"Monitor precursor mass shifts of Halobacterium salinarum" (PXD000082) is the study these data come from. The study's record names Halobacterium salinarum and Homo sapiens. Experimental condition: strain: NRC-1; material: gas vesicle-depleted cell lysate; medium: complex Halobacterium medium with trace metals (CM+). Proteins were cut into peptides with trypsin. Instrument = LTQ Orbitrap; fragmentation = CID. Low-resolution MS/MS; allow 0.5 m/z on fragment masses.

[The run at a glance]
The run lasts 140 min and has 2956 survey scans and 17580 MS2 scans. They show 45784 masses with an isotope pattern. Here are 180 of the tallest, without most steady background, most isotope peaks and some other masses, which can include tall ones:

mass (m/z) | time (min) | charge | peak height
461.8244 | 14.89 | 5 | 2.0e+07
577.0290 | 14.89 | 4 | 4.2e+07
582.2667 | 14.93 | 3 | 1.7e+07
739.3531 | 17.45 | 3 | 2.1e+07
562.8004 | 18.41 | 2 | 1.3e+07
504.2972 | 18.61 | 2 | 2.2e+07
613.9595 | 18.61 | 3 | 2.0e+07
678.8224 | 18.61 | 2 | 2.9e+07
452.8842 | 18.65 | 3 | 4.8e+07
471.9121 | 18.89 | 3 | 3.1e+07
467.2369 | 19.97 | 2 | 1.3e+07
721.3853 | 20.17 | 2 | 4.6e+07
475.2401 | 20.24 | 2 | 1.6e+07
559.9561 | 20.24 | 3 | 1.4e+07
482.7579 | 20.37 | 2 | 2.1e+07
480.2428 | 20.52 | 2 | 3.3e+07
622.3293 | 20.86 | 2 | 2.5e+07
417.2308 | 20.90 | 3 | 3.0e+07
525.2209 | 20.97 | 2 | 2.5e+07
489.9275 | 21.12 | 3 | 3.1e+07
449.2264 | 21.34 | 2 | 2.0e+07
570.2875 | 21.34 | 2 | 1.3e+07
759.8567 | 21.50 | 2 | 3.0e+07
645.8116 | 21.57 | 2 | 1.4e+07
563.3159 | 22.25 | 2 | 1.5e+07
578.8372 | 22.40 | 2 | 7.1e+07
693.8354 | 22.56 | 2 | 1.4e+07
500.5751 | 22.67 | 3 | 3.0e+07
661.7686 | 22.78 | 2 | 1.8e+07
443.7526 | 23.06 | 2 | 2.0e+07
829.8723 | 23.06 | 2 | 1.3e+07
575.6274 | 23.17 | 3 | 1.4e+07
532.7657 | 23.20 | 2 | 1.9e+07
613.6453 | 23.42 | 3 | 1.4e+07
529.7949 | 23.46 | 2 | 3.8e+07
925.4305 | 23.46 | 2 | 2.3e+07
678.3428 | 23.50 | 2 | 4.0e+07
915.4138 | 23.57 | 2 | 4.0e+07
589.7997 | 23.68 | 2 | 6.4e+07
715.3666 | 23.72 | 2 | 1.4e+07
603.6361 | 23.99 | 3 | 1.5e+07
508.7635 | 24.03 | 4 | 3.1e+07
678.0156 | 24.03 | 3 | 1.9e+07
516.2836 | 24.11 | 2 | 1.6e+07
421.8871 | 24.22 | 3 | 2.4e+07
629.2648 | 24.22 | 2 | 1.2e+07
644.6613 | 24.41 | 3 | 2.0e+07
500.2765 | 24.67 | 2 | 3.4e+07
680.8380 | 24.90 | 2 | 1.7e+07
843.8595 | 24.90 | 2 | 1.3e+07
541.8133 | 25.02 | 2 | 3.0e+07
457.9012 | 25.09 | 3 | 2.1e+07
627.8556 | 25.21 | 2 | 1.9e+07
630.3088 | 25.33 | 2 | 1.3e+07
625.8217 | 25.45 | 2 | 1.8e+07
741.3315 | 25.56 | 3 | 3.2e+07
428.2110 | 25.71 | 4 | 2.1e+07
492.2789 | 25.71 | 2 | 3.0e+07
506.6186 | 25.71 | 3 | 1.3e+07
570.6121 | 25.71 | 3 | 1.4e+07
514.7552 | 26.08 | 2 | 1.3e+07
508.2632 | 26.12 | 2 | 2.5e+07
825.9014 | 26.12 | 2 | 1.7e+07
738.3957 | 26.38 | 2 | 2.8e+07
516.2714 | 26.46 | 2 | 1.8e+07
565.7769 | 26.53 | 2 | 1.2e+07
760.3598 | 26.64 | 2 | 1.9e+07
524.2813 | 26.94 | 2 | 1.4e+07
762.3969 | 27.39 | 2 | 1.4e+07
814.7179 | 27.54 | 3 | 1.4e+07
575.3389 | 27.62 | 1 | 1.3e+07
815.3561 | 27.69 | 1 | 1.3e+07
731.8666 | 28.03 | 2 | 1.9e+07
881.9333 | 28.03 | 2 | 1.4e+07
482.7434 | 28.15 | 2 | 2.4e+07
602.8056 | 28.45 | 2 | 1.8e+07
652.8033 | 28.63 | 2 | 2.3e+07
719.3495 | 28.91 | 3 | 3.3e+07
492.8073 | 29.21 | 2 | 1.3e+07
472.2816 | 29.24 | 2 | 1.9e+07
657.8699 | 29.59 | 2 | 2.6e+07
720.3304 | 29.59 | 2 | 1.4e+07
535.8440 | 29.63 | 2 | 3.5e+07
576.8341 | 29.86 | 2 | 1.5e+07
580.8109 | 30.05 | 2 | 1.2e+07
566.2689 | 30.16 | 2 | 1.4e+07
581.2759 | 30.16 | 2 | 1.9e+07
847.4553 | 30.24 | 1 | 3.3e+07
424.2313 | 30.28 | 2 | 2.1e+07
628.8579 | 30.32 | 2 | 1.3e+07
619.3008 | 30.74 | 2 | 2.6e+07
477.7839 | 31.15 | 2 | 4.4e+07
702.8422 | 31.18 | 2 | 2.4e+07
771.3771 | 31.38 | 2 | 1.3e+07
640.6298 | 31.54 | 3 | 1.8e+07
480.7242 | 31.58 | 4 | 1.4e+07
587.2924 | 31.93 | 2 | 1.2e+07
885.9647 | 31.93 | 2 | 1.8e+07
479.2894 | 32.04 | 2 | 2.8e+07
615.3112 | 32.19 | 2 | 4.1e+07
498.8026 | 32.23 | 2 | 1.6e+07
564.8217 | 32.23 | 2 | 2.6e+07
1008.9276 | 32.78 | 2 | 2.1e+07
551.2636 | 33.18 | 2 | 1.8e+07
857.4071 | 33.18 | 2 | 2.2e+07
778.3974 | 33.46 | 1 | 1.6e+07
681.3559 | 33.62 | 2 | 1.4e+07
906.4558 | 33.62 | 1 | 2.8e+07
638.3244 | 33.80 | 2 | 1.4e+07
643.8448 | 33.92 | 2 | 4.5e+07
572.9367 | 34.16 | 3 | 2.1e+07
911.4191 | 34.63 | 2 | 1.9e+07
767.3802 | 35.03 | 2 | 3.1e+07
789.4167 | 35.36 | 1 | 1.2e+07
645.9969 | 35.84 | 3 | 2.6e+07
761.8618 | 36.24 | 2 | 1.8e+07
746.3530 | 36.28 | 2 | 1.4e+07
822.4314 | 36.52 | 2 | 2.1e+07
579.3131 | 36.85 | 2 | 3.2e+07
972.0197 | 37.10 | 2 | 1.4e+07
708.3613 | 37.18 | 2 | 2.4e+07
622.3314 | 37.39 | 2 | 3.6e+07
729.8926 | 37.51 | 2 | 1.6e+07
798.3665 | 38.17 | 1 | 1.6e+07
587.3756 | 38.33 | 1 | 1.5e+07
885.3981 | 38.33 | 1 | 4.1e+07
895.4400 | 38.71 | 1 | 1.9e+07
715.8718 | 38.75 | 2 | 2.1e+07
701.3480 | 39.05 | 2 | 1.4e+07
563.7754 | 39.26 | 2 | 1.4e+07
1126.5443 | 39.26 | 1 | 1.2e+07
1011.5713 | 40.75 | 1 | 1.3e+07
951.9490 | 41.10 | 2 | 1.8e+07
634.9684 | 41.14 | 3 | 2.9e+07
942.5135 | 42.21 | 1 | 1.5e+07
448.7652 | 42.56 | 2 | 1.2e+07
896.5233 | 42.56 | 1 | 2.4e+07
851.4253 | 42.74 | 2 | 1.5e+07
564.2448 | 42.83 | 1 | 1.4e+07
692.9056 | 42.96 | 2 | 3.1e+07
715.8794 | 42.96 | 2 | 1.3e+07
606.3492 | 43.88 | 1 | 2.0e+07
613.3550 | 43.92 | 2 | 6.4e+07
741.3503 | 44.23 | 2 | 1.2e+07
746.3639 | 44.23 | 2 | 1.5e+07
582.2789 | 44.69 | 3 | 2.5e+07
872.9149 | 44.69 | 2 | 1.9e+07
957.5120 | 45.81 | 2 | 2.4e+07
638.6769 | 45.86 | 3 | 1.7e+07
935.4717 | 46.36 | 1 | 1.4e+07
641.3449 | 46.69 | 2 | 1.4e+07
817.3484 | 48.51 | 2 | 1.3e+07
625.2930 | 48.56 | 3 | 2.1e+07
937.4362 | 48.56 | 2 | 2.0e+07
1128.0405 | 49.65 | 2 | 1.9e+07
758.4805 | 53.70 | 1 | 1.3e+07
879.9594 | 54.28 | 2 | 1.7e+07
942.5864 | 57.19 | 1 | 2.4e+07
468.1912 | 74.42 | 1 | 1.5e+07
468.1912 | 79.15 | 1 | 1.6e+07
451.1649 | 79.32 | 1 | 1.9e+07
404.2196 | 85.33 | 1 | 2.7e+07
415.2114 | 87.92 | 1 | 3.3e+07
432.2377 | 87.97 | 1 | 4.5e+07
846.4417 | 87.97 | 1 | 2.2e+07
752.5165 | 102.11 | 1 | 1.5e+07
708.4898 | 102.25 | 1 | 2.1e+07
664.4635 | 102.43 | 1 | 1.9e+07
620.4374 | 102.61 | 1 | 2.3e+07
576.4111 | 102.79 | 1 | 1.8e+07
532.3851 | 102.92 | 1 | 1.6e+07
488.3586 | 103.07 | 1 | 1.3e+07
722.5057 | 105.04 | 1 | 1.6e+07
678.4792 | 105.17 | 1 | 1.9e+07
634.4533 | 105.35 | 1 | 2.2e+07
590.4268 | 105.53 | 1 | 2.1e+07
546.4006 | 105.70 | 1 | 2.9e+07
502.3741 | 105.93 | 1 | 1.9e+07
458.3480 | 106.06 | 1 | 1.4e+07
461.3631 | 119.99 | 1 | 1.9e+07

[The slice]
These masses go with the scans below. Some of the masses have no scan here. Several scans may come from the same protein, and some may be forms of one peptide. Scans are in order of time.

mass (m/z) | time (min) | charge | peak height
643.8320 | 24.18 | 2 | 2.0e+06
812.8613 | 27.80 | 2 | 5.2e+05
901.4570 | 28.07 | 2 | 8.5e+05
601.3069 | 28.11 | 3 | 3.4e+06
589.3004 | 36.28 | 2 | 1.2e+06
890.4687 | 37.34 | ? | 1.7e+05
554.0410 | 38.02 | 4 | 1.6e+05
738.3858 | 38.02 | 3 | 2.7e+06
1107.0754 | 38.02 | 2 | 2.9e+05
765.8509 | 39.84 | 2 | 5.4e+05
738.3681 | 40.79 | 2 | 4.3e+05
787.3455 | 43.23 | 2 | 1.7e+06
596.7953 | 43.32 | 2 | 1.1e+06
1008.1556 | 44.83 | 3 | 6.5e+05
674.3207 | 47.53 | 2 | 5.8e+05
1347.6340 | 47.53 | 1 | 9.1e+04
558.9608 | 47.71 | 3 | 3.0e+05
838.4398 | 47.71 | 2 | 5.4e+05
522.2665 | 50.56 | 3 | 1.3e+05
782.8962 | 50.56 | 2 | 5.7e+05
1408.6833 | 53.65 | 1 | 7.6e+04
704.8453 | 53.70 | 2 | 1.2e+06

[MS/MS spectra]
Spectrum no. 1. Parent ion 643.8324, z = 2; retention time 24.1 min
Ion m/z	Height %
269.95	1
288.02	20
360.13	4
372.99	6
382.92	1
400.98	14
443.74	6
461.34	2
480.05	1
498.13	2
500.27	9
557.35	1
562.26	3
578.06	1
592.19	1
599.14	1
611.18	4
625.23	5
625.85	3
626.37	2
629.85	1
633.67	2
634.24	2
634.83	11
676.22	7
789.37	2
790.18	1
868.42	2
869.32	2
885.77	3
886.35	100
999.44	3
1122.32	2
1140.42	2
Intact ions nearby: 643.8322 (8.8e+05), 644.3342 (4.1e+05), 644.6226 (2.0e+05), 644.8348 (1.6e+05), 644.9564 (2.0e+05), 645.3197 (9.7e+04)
Peak annotations:
y6	562.26
y7 +N	676.22
y8 +I	789.37
y9 +P	886.35
y9++	443.74
y10 +L	999.44
y10++	500.27
b3 +DGD	288.02
b4 +L	400.98
b5 +P	498.13
b6 +I	611.18
b12	1140.42
y9-H2O	868.42
b3-H2O	269.95
b5-H2O	480.05
a4	372.99
precursor-H2O++	634.83
y8 iso1	790.18
Candidates:
1. DGDLPINTSGGLK, probability 0.99
Protein: 3-ketoacyl-CoA thiolase (acaB2, Q9HQZ8)

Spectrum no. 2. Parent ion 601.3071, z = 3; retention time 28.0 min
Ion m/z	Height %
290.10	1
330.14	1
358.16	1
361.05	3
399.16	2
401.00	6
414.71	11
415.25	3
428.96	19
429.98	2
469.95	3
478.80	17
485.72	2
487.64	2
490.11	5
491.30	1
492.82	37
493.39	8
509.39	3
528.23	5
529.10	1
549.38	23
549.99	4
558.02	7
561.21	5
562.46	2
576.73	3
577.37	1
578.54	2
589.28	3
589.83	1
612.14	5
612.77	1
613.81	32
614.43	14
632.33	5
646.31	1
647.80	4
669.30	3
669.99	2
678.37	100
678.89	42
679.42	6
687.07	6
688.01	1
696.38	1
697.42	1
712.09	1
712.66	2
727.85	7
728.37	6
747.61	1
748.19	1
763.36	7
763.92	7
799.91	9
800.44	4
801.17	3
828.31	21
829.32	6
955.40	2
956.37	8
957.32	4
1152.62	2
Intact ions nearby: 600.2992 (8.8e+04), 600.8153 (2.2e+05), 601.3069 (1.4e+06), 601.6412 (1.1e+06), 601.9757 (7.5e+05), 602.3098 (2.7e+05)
Peak annotations:
y3 +ADR	361.05
y4 +E	490.11
y5 +A	561.21
y6 +A	632.33
y8 +PV	828.31
y8++	414.71
y9++ +R	492.82
y10++ +I	549.38
y11++ +E	613.81
y12++ +E	678.37
y13++ +V	727.85
y14++ +A	763.36
b8-H2O++	478.80
y4 iso1	491.30
y8 iso1	829.32
Candidates:
1. EFAVEEIRPVAAEADR, probability 0.99
Protein: Acyl-CoA dehydrogenase (acd5, Q9HPT2)

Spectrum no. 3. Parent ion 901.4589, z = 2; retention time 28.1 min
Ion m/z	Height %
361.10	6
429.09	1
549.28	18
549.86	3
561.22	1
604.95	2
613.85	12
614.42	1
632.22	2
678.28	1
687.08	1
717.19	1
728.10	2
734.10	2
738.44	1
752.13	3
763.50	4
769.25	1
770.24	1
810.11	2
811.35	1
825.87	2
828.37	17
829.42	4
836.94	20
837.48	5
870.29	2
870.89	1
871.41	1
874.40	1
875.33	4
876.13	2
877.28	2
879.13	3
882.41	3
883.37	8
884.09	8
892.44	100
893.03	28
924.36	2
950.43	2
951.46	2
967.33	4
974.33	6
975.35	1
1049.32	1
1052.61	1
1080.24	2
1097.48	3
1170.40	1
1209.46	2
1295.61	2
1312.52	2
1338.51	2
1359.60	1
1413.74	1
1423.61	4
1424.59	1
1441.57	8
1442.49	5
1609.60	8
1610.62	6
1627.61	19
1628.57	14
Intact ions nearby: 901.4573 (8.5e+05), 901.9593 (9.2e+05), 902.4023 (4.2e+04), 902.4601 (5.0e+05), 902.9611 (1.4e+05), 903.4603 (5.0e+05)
The same neutral mass as scan 2, in a different charge state and at about the same time. Shared peaks include scan 2's y3, y8, y10++, y11++ and y14++.
Peak annotations:
y3 +ADR	361.10
y8	828.37
y10 +IR	1097.48
y10++	549.28
y11++ +E	613.85
y14++ +AVE	763.50
y15++ +F	836.94
b8	974.33
b12	1312.52
b13 +E	1441.57
b15 +AD	1627.61
y9-NH3	967.33
b13-H2O	1423.61
b15-H2O	1609.60
precursor-H2O++	892.44
precursor-NH3++	893.03
y8 iso1	829.42
b8 iso1	975.35
b13 iso1	1442.49
b15 iso1	1628.57
Candidates:
1. EFAVEEIRPVAAEADR, probability 0.99
Protein: Acyl-CoA dehydrogenase (acd5, Q9HPT2)

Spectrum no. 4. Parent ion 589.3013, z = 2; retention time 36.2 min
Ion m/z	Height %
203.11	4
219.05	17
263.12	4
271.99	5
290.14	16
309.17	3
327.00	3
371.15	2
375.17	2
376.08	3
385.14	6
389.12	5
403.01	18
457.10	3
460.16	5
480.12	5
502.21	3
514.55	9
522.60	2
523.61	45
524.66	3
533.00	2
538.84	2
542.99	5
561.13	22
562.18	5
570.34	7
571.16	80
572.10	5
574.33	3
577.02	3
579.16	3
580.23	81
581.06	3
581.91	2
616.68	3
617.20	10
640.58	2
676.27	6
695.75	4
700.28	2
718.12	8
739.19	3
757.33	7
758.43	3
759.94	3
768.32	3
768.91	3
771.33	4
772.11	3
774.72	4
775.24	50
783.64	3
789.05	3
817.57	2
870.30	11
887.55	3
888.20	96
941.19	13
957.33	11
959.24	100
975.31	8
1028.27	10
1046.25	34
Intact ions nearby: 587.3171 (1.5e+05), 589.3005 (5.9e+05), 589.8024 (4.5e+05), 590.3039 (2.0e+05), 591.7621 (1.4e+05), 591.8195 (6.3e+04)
Peak annotations:
y2 +SL	219.05
y3 +A	290.14
y4 +I	403.01
y5 +V	502.21
y6 +D	617.20
y7 +T	718.12
y10 +GEA	975.31
b2 +TT	203.11
b4 +GE	389.12
b5 +A	460.16
b6 +T	561.13
b7 +D	676.27
b8 +V	775.24
b9 +I	888.20
b10 +A	959.24
b11 +S	1046.25
y3-H2O	271.99
y4-H2O	385.14
y7-H2O	700.28
y8-H2O	771.33
y10-H2O	957.33
b6-H2O	542.99
b9-H2O	870.30
b10-H2O	941.19
b11-H2O	1028.27
precursor-H2O++	580.23
b6 iso1	562.18
Candidates:
1. TTGEATDVIASL, probability 0.99
Protein: 3-ketoacyl-CoA thiolase (acaB2, Q9HQZ8)

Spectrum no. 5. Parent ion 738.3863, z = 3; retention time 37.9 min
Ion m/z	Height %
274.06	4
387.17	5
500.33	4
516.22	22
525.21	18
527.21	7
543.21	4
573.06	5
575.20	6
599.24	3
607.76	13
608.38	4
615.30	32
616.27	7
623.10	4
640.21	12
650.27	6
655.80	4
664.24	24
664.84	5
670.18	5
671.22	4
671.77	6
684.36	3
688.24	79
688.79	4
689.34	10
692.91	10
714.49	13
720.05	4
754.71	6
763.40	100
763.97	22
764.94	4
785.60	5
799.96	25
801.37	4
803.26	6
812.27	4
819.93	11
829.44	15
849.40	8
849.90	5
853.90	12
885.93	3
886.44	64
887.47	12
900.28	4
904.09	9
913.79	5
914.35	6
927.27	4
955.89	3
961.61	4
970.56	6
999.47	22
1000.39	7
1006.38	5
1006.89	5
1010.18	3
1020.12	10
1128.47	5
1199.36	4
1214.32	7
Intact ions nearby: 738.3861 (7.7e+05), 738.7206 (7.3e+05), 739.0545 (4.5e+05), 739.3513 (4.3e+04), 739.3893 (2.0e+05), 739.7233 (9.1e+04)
Peak annotations:
y3 +IVR	387.17
y4 +E	516.22
y5 +V	615.30
y6 +V	714.49
y7 +D	829.44
y8 +G	886.44
y9 +I	999.47
y9++	500.33
y10 +E	1128.47
y14++	763.40
y15++ +L	819.93
y17++ +PA	904.09
b5	575.20
b6 +L	688.24
b8 +PD	900.28
b10++ +NA	543.21
b11++ +E	607.76
b12++ +I	664.24
b13++ +G	692.91
b15++ +DV	799.96
b16++ +V	849.40
b17++ +E	913.79
b18++ +I	970.56
b19++ +V	1020.12
y5 iso1	616.27
y8 iso1	887.47
y9 iso1	1000.39
Candidates:
1. YKDPALPDNAEIGDVVEIVR, probability 0.99
Protein: DNA-directed RNA polymerase subunit Rpo5 (rpo5, P0CX06)

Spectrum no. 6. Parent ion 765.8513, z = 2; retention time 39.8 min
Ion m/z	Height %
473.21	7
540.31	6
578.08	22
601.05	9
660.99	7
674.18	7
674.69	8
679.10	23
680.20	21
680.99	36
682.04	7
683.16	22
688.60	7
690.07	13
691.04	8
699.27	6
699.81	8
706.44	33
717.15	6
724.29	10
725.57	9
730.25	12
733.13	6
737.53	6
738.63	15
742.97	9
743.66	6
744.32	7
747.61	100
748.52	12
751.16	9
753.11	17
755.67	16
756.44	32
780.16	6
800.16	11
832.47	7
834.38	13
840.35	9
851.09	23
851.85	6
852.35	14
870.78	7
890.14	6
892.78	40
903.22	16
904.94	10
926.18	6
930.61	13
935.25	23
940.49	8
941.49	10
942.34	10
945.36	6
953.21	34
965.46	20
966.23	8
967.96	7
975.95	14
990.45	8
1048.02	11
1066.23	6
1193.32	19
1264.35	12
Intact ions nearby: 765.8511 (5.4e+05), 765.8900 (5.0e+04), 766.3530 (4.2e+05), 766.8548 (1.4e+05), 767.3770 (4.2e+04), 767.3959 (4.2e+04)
Peak annotations:
y6	680.20
y7 +A	751.16
y8 +T	852.35
y9 +T	953.21
y10 +L	1066.23
b5	578.08
b6 +T	679.10
b7 +T	780.16
b8 +A	851.09
b9 +D	966.23
b11 +NI	1193.32
b12 +A	1264.35
y7-H2O	733.13
y9-H2O	935.25
b6-H2O	660.99
precursor-H2O++	756.44
Candidates:
1. YDDALTTADNIATF, probability 0.99
Protein: Glutamine synthetase (glnA, Q9HNI2)

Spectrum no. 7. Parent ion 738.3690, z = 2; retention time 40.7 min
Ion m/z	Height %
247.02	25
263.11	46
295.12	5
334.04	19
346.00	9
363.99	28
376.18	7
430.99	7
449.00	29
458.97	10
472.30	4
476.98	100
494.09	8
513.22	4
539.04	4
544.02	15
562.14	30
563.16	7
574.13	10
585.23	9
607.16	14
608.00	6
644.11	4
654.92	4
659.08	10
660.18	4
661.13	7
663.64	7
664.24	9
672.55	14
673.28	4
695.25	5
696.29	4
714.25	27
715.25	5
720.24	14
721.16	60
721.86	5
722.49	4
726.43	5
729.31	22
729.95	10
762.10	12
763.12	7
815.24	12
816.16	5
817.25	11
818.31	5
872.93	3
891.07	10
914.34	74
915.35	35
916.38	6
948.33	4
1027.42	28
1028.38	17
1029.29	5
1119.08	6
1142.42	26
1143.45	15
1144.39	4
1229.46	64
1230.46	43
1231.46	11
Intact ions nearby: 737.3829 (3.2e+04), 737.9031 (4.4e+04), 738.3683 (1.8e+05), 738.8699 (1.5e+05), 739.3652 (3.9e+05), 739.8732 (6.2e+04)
Peak annotations:
y2 +PM	247.02
y3 +S	334.04
y4 +D	449.00
y5 +L	562.14
y6 +V	661.13
y7 +T	762.10
b5	585.23
b6 +E	714.25
b7 +T	815.24
b8 +V	914.34
b9 +L	1027.42
b10 +D	1142.42
b11 +S	1229.46
y4-H2O	430.99
y5-H2O	544.02
precursor-H2O++	729.31
y5 iso1	563.16
b6 iso1	715.25
y7 iso1	763.12
b7 iso1	816.16
b8 iso1	915.35
b9 iso1	1028.38
b10 iso1	1143.45
b11 iso1	1230.46
Candidates:
1. KEVDLETVLDSPM, probability 0.99
Protein: 3-ketoacyl-CoA thiolase (acaB2, Q9HQZ8)

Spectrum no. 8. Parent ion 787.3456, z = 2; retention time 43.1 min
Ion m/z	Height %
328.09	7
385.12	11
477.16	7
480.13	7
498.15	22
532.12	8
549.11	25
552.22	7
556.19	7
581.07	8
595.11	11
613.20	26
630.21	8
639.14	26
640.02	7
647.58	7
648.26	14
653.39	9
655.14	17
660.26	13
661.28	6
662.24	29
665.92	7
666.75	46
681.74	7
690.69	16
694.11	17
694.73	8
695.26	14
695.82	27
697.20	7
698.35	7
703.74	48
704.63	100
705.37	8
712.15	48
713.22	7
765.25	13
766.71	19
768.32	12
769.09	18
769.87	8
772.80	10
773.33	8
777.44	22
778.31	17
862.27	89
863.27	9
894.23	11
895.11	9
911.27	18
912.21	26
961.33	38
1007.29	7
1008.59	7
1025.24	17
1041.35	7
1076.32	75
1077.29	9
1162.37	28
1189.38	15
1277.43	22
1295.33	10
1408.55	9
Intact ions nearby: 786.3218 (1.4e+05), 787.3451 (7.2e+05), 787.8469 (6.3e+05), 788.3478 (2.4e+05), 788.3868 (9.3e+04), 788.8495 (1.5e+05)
Peak annotations:
y4	549.11
y5 +L	662.24
y7 +AE	862.27
y8 +V	961.33
y9 +D	1076.32
y10 +I	1189.38
b4	385.12
b5 +I	498.15
b6 +D	613.20
b7 +V	712.15
b9 +AE	912.21
b10 +L	1025.24
b11 +H	1162.37
b12 +D	1277.43
b12++	639.14
b13 +M	1408.55
b13++	704.63
y4-NH3	532.12
y6-H2O	773.33
b5-H2O	480.13
b6-H2O	595.11
b7-H2O	694.11
b8-H2O	765.25
b9-H2O	894.23
b10-H2O	1007.29
b7 iso1	713.22
y7 iso1	863.27
y9 iso1	1077.29
Candidates:
1. GPDDIDVAELHDMF, probability 0.99
Protein: 3-ketoacyl-CoA thiolase (acaB2, Q9HQZ8)

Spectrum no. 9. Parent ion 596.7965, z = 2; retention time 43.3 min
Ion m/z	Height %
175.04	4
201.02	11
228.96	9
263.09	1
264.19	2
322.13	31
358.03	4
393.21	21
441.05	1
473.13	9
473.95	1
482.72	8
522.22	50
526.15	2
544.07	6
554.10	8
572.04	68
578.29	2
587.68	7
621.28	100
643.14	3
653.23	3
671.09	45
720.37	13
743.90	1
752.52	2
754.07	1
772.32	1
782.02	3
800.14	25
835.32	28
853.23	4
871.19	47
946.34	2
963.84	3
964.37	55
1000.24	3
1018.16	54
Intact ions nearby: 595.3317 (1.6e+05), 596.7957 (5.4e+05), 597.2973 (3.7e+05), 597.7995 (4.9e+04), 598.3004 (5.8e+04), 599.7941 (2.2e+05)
Peak annotations:
y1 +R	175.04
y2 +F	322.13
y3 +A	393.21
y4 +E	522.22
y5 +V	621.28
y6 +V	720.37
y7 +D	835.32
y8 +E	964.37
y8++	482.72
b2 +DI	228.96
b3 +E	358.03
b4 +D	473.13
b5 +V	572.04
b6 +V	671.09
b7 +E	800.14
b8 +A	871.19
b9 +F	1018.16
y8-H2O	946.34
b5-H2O	554.10
b6-H2O	653.23
b8-H2O	853.23
b9-H2O	1000.24
a2	201.02
a5	544.07
a6	643.14
precursor-H2O++	587.68
b4 iso1	473.95
Candidates:
1. DIEDVVEAFR, probability 0.99
Protein: NADH-dependent flavin oxidoreductase (yqjM, Q9HQZ6)

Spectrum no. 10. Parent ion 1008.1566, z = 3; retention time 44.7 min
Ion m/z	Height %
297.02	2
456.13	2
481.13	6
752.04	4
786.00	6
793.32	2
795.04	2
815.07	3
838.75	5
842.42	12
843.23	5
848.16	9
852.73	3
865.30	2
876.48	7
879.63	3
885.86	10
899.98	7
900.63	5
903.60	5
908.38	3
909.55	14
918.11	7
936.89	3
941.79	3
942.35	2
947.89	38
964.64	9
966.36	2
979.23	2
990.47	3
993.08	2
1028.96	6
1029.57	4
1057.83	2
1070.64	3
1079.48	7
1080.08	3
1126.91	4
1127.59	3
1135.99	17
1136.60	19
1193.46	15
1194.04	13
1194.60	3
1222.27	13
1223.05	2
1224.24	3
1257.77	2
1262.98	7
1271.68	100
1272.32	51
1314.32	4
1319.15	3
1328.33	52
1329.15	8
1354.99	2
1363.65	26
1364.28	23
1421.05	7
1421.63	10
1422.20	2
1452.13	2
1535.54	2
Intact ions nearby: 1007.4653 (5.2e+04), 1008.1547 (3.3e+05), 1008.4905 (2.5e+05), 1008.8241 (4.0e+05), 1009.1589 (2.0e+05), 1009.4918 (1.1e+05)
Peak annotations:
y2 +DY	297.02
y4 +LA	481.13
y8	865.30
y9 +T	966.36
b8	908.38
b14++	786.00
b15++ +L	842.42
b16++ +D	899.98
b17++ +E	964.64
b18++ +E	1028.96
b19++ +T	1079.48
b20++ +L	1135.99
b21++ +D	1193.46
b22++ +G	1222.27
b23++ +V	1271.68
b23+++	848.16
b24++ +L	1328.33
b24+++	885.86
b25++ +A	1363.65
b25+++	909.55
b26++ +D	1421.63
b26+++	947.89
b9-NH3	990.47
b19-H2O++	1070.64
b24-H2O++	1319.15
Candidates:
1. VDVSQHELVPEHTVLDEETLDGVLADY, probability 0.98
Protein: DNA-directed RNA polymerase subunit Rpo5 (rpo5, P0CX06)

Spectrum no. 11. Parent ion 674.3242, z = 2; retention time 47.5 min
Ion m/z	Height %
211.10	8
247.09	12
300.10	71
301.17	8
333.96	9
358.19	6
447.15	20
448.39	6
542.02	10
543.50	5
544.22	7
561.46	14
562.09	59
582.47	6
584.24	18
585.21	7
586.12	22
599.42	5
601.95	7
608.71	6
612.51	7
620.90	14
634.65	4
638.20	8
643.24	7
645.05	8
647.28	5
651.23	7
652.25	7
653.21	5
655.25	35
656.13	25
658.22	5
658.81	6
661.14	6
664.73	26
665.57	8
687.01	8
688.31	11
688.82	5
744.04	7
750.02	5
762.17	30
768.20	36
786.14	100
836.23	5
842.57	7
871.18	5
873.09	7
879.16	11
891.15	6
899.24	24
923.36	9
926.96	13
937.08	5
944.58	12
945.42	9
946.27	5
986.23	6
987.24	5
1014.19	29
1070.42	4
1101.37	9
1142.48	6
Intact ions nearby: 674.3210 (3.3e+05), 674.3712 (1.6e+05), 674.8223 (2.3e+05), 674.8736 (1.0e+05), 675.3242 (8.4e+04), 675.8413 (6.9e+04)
Against scan 7, this peptide measures about 128.09 Da lighter. The peaks in common include that scan's y2, y3, y5, y6 and y7. Shifted by that mass: scan 7's b6 to 586.12 (b5 here), b7 to 687.01 (b6 here), b8 to 786.14 (b7 here), b9 to 899.24 (b8 here), b10 to 1014.19 (b9 here).
Peak annotations:
y2 +PM	247.09
y3 +S	333.96
y5 +LD	562.09
y6 +V	661.14
y7 +T	762.17
y8 +E	891.15
b5	586.12
b6 +T	687.01
b7 +V	786.14
b8 +L	899.24
b9 +D	1014.19
b10 +S	1101.37
b7-H2O	768.20
Candidates:
1. EVDLETVLDSPM, probability 0.98
Protein: 3-ketoacyl-CoA thiolase (acaB2, Q9HQZ8)

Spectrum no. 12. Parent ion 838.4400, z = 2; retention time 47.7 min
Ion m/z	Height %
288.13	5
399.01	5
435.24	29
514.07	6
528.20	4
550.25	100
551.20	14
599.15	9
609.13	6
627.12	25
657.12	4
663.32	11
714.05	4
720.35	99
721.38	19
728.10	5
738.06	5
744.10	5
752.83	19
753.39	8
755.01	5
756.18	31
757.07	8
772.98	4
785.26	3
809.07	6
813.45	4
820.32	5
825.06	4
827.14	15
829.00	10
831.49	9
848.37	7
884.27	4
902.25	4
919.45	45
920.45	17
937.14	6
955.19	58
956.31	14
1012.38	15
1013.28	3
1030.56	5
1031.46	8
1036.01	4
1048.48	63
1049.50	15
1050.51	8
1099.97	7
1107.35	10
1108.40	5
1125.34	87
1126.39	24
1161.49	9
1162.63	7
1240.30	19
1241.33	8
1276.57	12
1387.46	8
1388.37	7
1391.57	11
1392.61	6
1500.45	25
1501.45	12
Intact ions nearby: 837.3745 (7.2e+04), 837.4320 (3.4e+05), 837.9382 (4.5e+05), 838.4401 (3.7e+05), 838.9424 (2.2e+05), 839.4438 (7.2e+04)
Peak annotations:
y2 +LR	288.13
y3 +F	435.24
y4 +D	550.25
y5 +I	663.32
y6 +G	720.35
y7 +Q	848.37
y8 +A	919.45
y9 +E	1048.48
y10 +I	1161.49
y11 +D	1276.57
y12 +D	1391.57
y13++ +L	752.83
b4	399.01
b5 +D	514.07
b6 +I	627.12
b7 +E	756.18
b8 +A	827.14
b9 +Q	955.19
b10 +G	1012.38
b11 +I	1125.34
b12 +D	1240.30
b13 +F	1387.46
b14 +L	1500.45
y8-NH3	902.25
y9-H2O	1030.56
y9-NH3	1031.46
b6-H2O	609.13
b11-H2O	1107.35
a6	599.15
precursor-H2O++	829.00
y4 iso1	551.20
y6 iso1	721.38
b7 iso1	757.07
y8 iso1	920.45
b9 iso1	956.31
b10 iso1	1013.28
y9 iso1	1049.50
b11 iso1	1126.39
y10 iso1	1162.63
b12 iso1	1241.33
b13 iso1	1388.37
y12 iso1	1392.61
b14 iso1	1501.45
Candidates:
1. AVLDDIEAQGIDFLR isolated at M+1, probability 0.99
Protein: Glutamine synthetase (glnA, Q9HNI2)

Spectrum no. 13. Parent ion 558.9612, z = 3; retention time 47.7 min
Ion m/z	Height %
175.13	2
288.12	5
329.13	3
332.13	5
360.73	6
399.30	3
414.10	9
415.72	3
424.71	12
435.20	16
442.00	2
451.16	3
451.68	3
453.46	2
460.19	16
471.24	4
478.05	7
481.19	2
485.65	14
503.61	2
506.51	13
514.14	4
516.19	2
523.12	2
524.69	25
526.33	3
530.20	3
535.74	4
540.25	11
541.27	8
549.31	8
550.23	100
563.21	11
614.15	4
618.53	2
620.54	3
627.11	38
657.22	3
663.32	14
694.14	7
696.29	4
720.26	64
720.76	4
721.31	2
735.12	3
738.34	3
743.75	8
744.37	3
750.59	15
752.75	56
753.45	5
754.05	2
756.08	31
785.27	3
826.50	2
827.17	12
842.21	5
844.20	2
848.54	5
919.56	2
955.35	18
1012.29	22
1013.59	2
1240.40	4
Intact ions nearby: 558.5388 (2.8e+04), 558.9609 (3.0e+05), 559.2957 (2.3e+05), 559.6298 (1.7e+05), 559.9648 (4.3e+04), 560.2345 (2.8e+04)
Peak annotations:
y1 +R	175.13
y2 +L	288.12
y3 +F	435.20
y4 +D	550.23
y5 +I	663.32
y5++	332.13
y6 +G	720.26
y6++	360.73
y7++ +Q	424.71
y8 +A	919.56
y8++	460.19
y9++ +E	524.69
y12++ +DDI	696.29
y13++ +L	752.75
b5	514.14
b6 +I	627.11
b7 +E	756.08
b8 +A	827.17
b8++	414.10
b9 +Q	955.35
b10 +G	1012.29
b10++	506.51
b11++ +I	563.21
b12 +D	1240.40
b14++ +FL	750.59
Candidates:
1. AVLDDIEAQGIDFLR, probability 0.99
Protein: Glutamine synthetase (glnA, Q9HNI2)

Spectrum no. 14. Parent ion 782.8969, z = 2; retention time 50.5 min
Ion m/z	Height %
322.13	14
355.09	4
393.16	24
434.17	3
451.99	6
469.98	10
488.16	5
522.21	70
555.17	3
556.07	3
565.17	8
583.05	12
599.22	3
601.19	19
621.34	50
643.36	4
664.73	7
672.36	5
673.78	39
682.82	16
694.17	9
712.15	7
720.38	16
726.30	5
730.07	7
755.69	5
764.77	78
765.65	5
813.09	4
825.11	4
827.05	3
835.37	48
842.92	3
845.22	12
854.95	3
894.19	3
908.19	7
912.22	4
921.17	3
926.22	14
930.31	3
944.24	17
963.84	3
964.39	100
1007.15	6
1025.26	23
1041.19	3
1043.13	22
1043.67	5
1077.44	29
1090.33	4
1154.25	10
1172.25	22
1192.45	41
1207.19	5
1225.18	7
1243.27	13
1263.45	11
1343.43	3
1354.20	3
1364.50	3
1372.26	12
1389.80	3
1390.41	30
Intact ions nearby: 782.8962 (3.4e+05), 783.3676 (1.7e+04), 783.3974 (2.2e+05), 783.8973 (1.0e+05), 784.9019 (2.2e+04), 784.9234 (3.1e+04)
Compared with scan 9, this peptide measures about 372.20 Da heavier. The peaks in common include that scan's y2, y3, y4, y5, y6, y7 and y8. Moved by the same mass: that scan's b2 to 601.19 (b6 here), b3 to 730.07 (b7 here), b4 to 845.22 (b8 here), b5 to 944.24 (b9 here), b7 to 1172.25 (b11 here).
Peak annotations:
y2 +FR	322.13
y3 +A	393.16
y4 +E	522.21
y5 +V	621.34
y6 +V	720.38
y7 +D	835.37
y8 +E	964.39
y9 +I	1077.44
y10 +D	1192.45
y11 +A	1263.45
y12 +T	1364.50
y12++	682.82
y13++ +S	726.30
b5	488.16
b6 +I	601.19
b7 +E	730.07
b8 +D	845.22
b9 +V	944.24
b11 +VE	1172.25
b12 +A	1243.27
b13 +F	1390.41
y12-H2O++	673.78
b4-H2O	355.09
b5-H2O	469.98
b6-H2O	583.05
b7-H2O	712.15
b9-H2O	926.22
b10-H2O	1025.26
b11-H2O	1154.25
Candidates:
1. LSTADIEDVVEAFR, probability 0.99
Protein: NADH-dependent flavin oxidoreductase (yqjM, Q9HQZ6)

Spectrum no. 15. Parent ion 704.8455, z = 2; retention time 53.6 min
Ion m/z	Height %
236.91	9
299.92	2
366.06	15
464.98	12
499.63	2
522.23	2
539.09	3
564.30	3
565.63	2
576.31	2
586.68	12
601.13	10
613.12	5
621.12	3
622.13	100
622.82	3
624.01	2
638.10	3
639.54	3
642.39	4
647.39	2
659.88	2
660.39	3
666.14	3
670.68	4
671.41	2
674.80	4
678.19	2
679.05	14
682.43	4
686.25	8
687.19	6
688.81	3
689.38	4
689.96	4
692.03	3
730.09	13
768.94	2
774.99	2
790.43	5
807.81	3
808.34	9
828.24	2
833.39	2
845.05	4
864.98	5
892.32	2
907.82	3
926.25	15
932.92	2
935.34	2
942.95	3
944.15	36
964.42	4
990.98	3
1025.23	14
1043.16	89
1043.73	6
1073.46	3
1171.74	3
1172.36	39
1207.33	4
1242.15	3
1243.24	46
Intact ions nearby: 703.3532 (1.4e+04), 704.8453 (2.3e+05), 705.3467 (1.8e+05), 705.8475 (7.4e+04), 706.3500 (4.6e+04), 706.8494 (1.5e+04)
Relative to scan 14, the neutral mass is about 156.10 Da lighter. Shared peaks include scan 14's b6, b7, b8, b9, b11 and b12. Shifted by that mass: that scan's y3 to 236.91 (y2 here), y4 to 366.06 (y3 here), y5 to 464.98 (y4 here), y7 to 679.05 (y6 here), y8 to 808.34 (y7 here).
Peak annotations:
y2 +AF	236.91
y3 +E	366.06
y4 +V	464.98
y6 +DV	679.05
y7 +E	808.34
b6	601.13
b7 +E	730.09
b8 +D	845.05
b9 +V	944.15
b10 +V	1043.16
b11 +E	1172.36
b12 +A	1243.24
b9-H2O	926.25
b10-H2O	1025.23
Candidates:
1. LSTADIEDVVEAF, probability 0.99
Protein: NADH-dependent flavin oxidoreductase (yqjM, Q9HQZ6)

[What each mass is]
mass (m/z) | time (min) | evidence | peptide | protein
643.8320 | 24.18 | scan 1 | DGDLPINTSGGLK | acaB2
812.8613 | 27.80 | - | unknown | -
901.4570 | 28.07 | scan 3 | EFAVEEIRPVAAEADR | acd5
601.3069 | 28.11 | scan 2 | EFAVEEIRPVAAEADR | acd5
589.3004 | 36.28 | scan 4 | TTGEATDVIASL | acaB2
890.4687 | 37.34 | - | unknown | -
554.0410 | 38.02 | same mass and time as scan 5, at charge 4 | YKDPALPDNAEIGDVVEIVR | rpo5
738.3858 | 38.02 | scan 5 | YKDPALPDNAEIGDVVEIVR | rpo5
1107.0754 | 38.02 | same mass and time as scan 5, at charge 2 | YKDPALPDNAEIGDVVEIVR | rpo5
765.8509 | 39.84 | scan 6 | YDDALTTADNIATF | glnA
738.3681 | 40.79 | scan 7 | KEVDLETVLDSPM | acaB2
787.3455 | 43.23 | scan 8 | GPDDIDVAELHDMF | acaB2
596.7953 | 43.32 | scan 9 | DIEDVVEAFR | yqjM
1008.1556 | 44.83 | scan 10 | VDVSQHELVPEHTVLDEETLDGVLADY | rpo5
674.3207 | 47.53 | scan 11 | EVDLETVLDSPM | acaB2
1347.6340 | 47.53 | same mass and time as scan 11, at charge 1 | EVDLETVLDSPM | acaB2
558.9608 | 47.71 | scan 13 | AVLDDIEAQGIDFLR | glnA
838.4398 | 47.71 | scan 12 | AVLDDIEAQGIDFLR isolated at M+1 | glnA
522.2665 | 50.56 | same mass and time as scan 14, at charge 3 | LSTADIEDVVEAFR | yqjM
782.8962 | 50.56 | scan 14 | LSTADIEDVVEAFR | yqjM
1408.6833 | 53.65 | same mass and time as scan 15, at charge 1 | LSTADIEDVVEAF | yqjM
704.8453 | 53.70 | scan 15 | LSTADIEDVVEAF | yqjM

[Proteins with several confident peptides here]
- Scans 1, 4, 7, 8 and 11: 5 peptides of 3-ketoacyl-CoA thiolase (acaB2, Q9HQZ8). These scans cover residues 118-129, 184-196, 272-285 and 316-328 of its 383 residues.
- Scans 5 and 10: 2 peptides of DNA-directed RNA polymerase subunit Rpo5 (rpo5, P0CX06). These scans cover residues 2-28 and 40-59 of its 75 residues.
- Scans 6, 12 and 13: 2 peptides of Glutamine synthetase (glnA, Q9HNI2). These scans cover residues 17-31 and 210-223 of its 454 residues.
- Scans 9, 14 and 15: 3 peptides of NADH-dependent flavin oxidoreductase (yqjM, Q9HQZ6). These scans cover residues 151-164 of its 366 residues.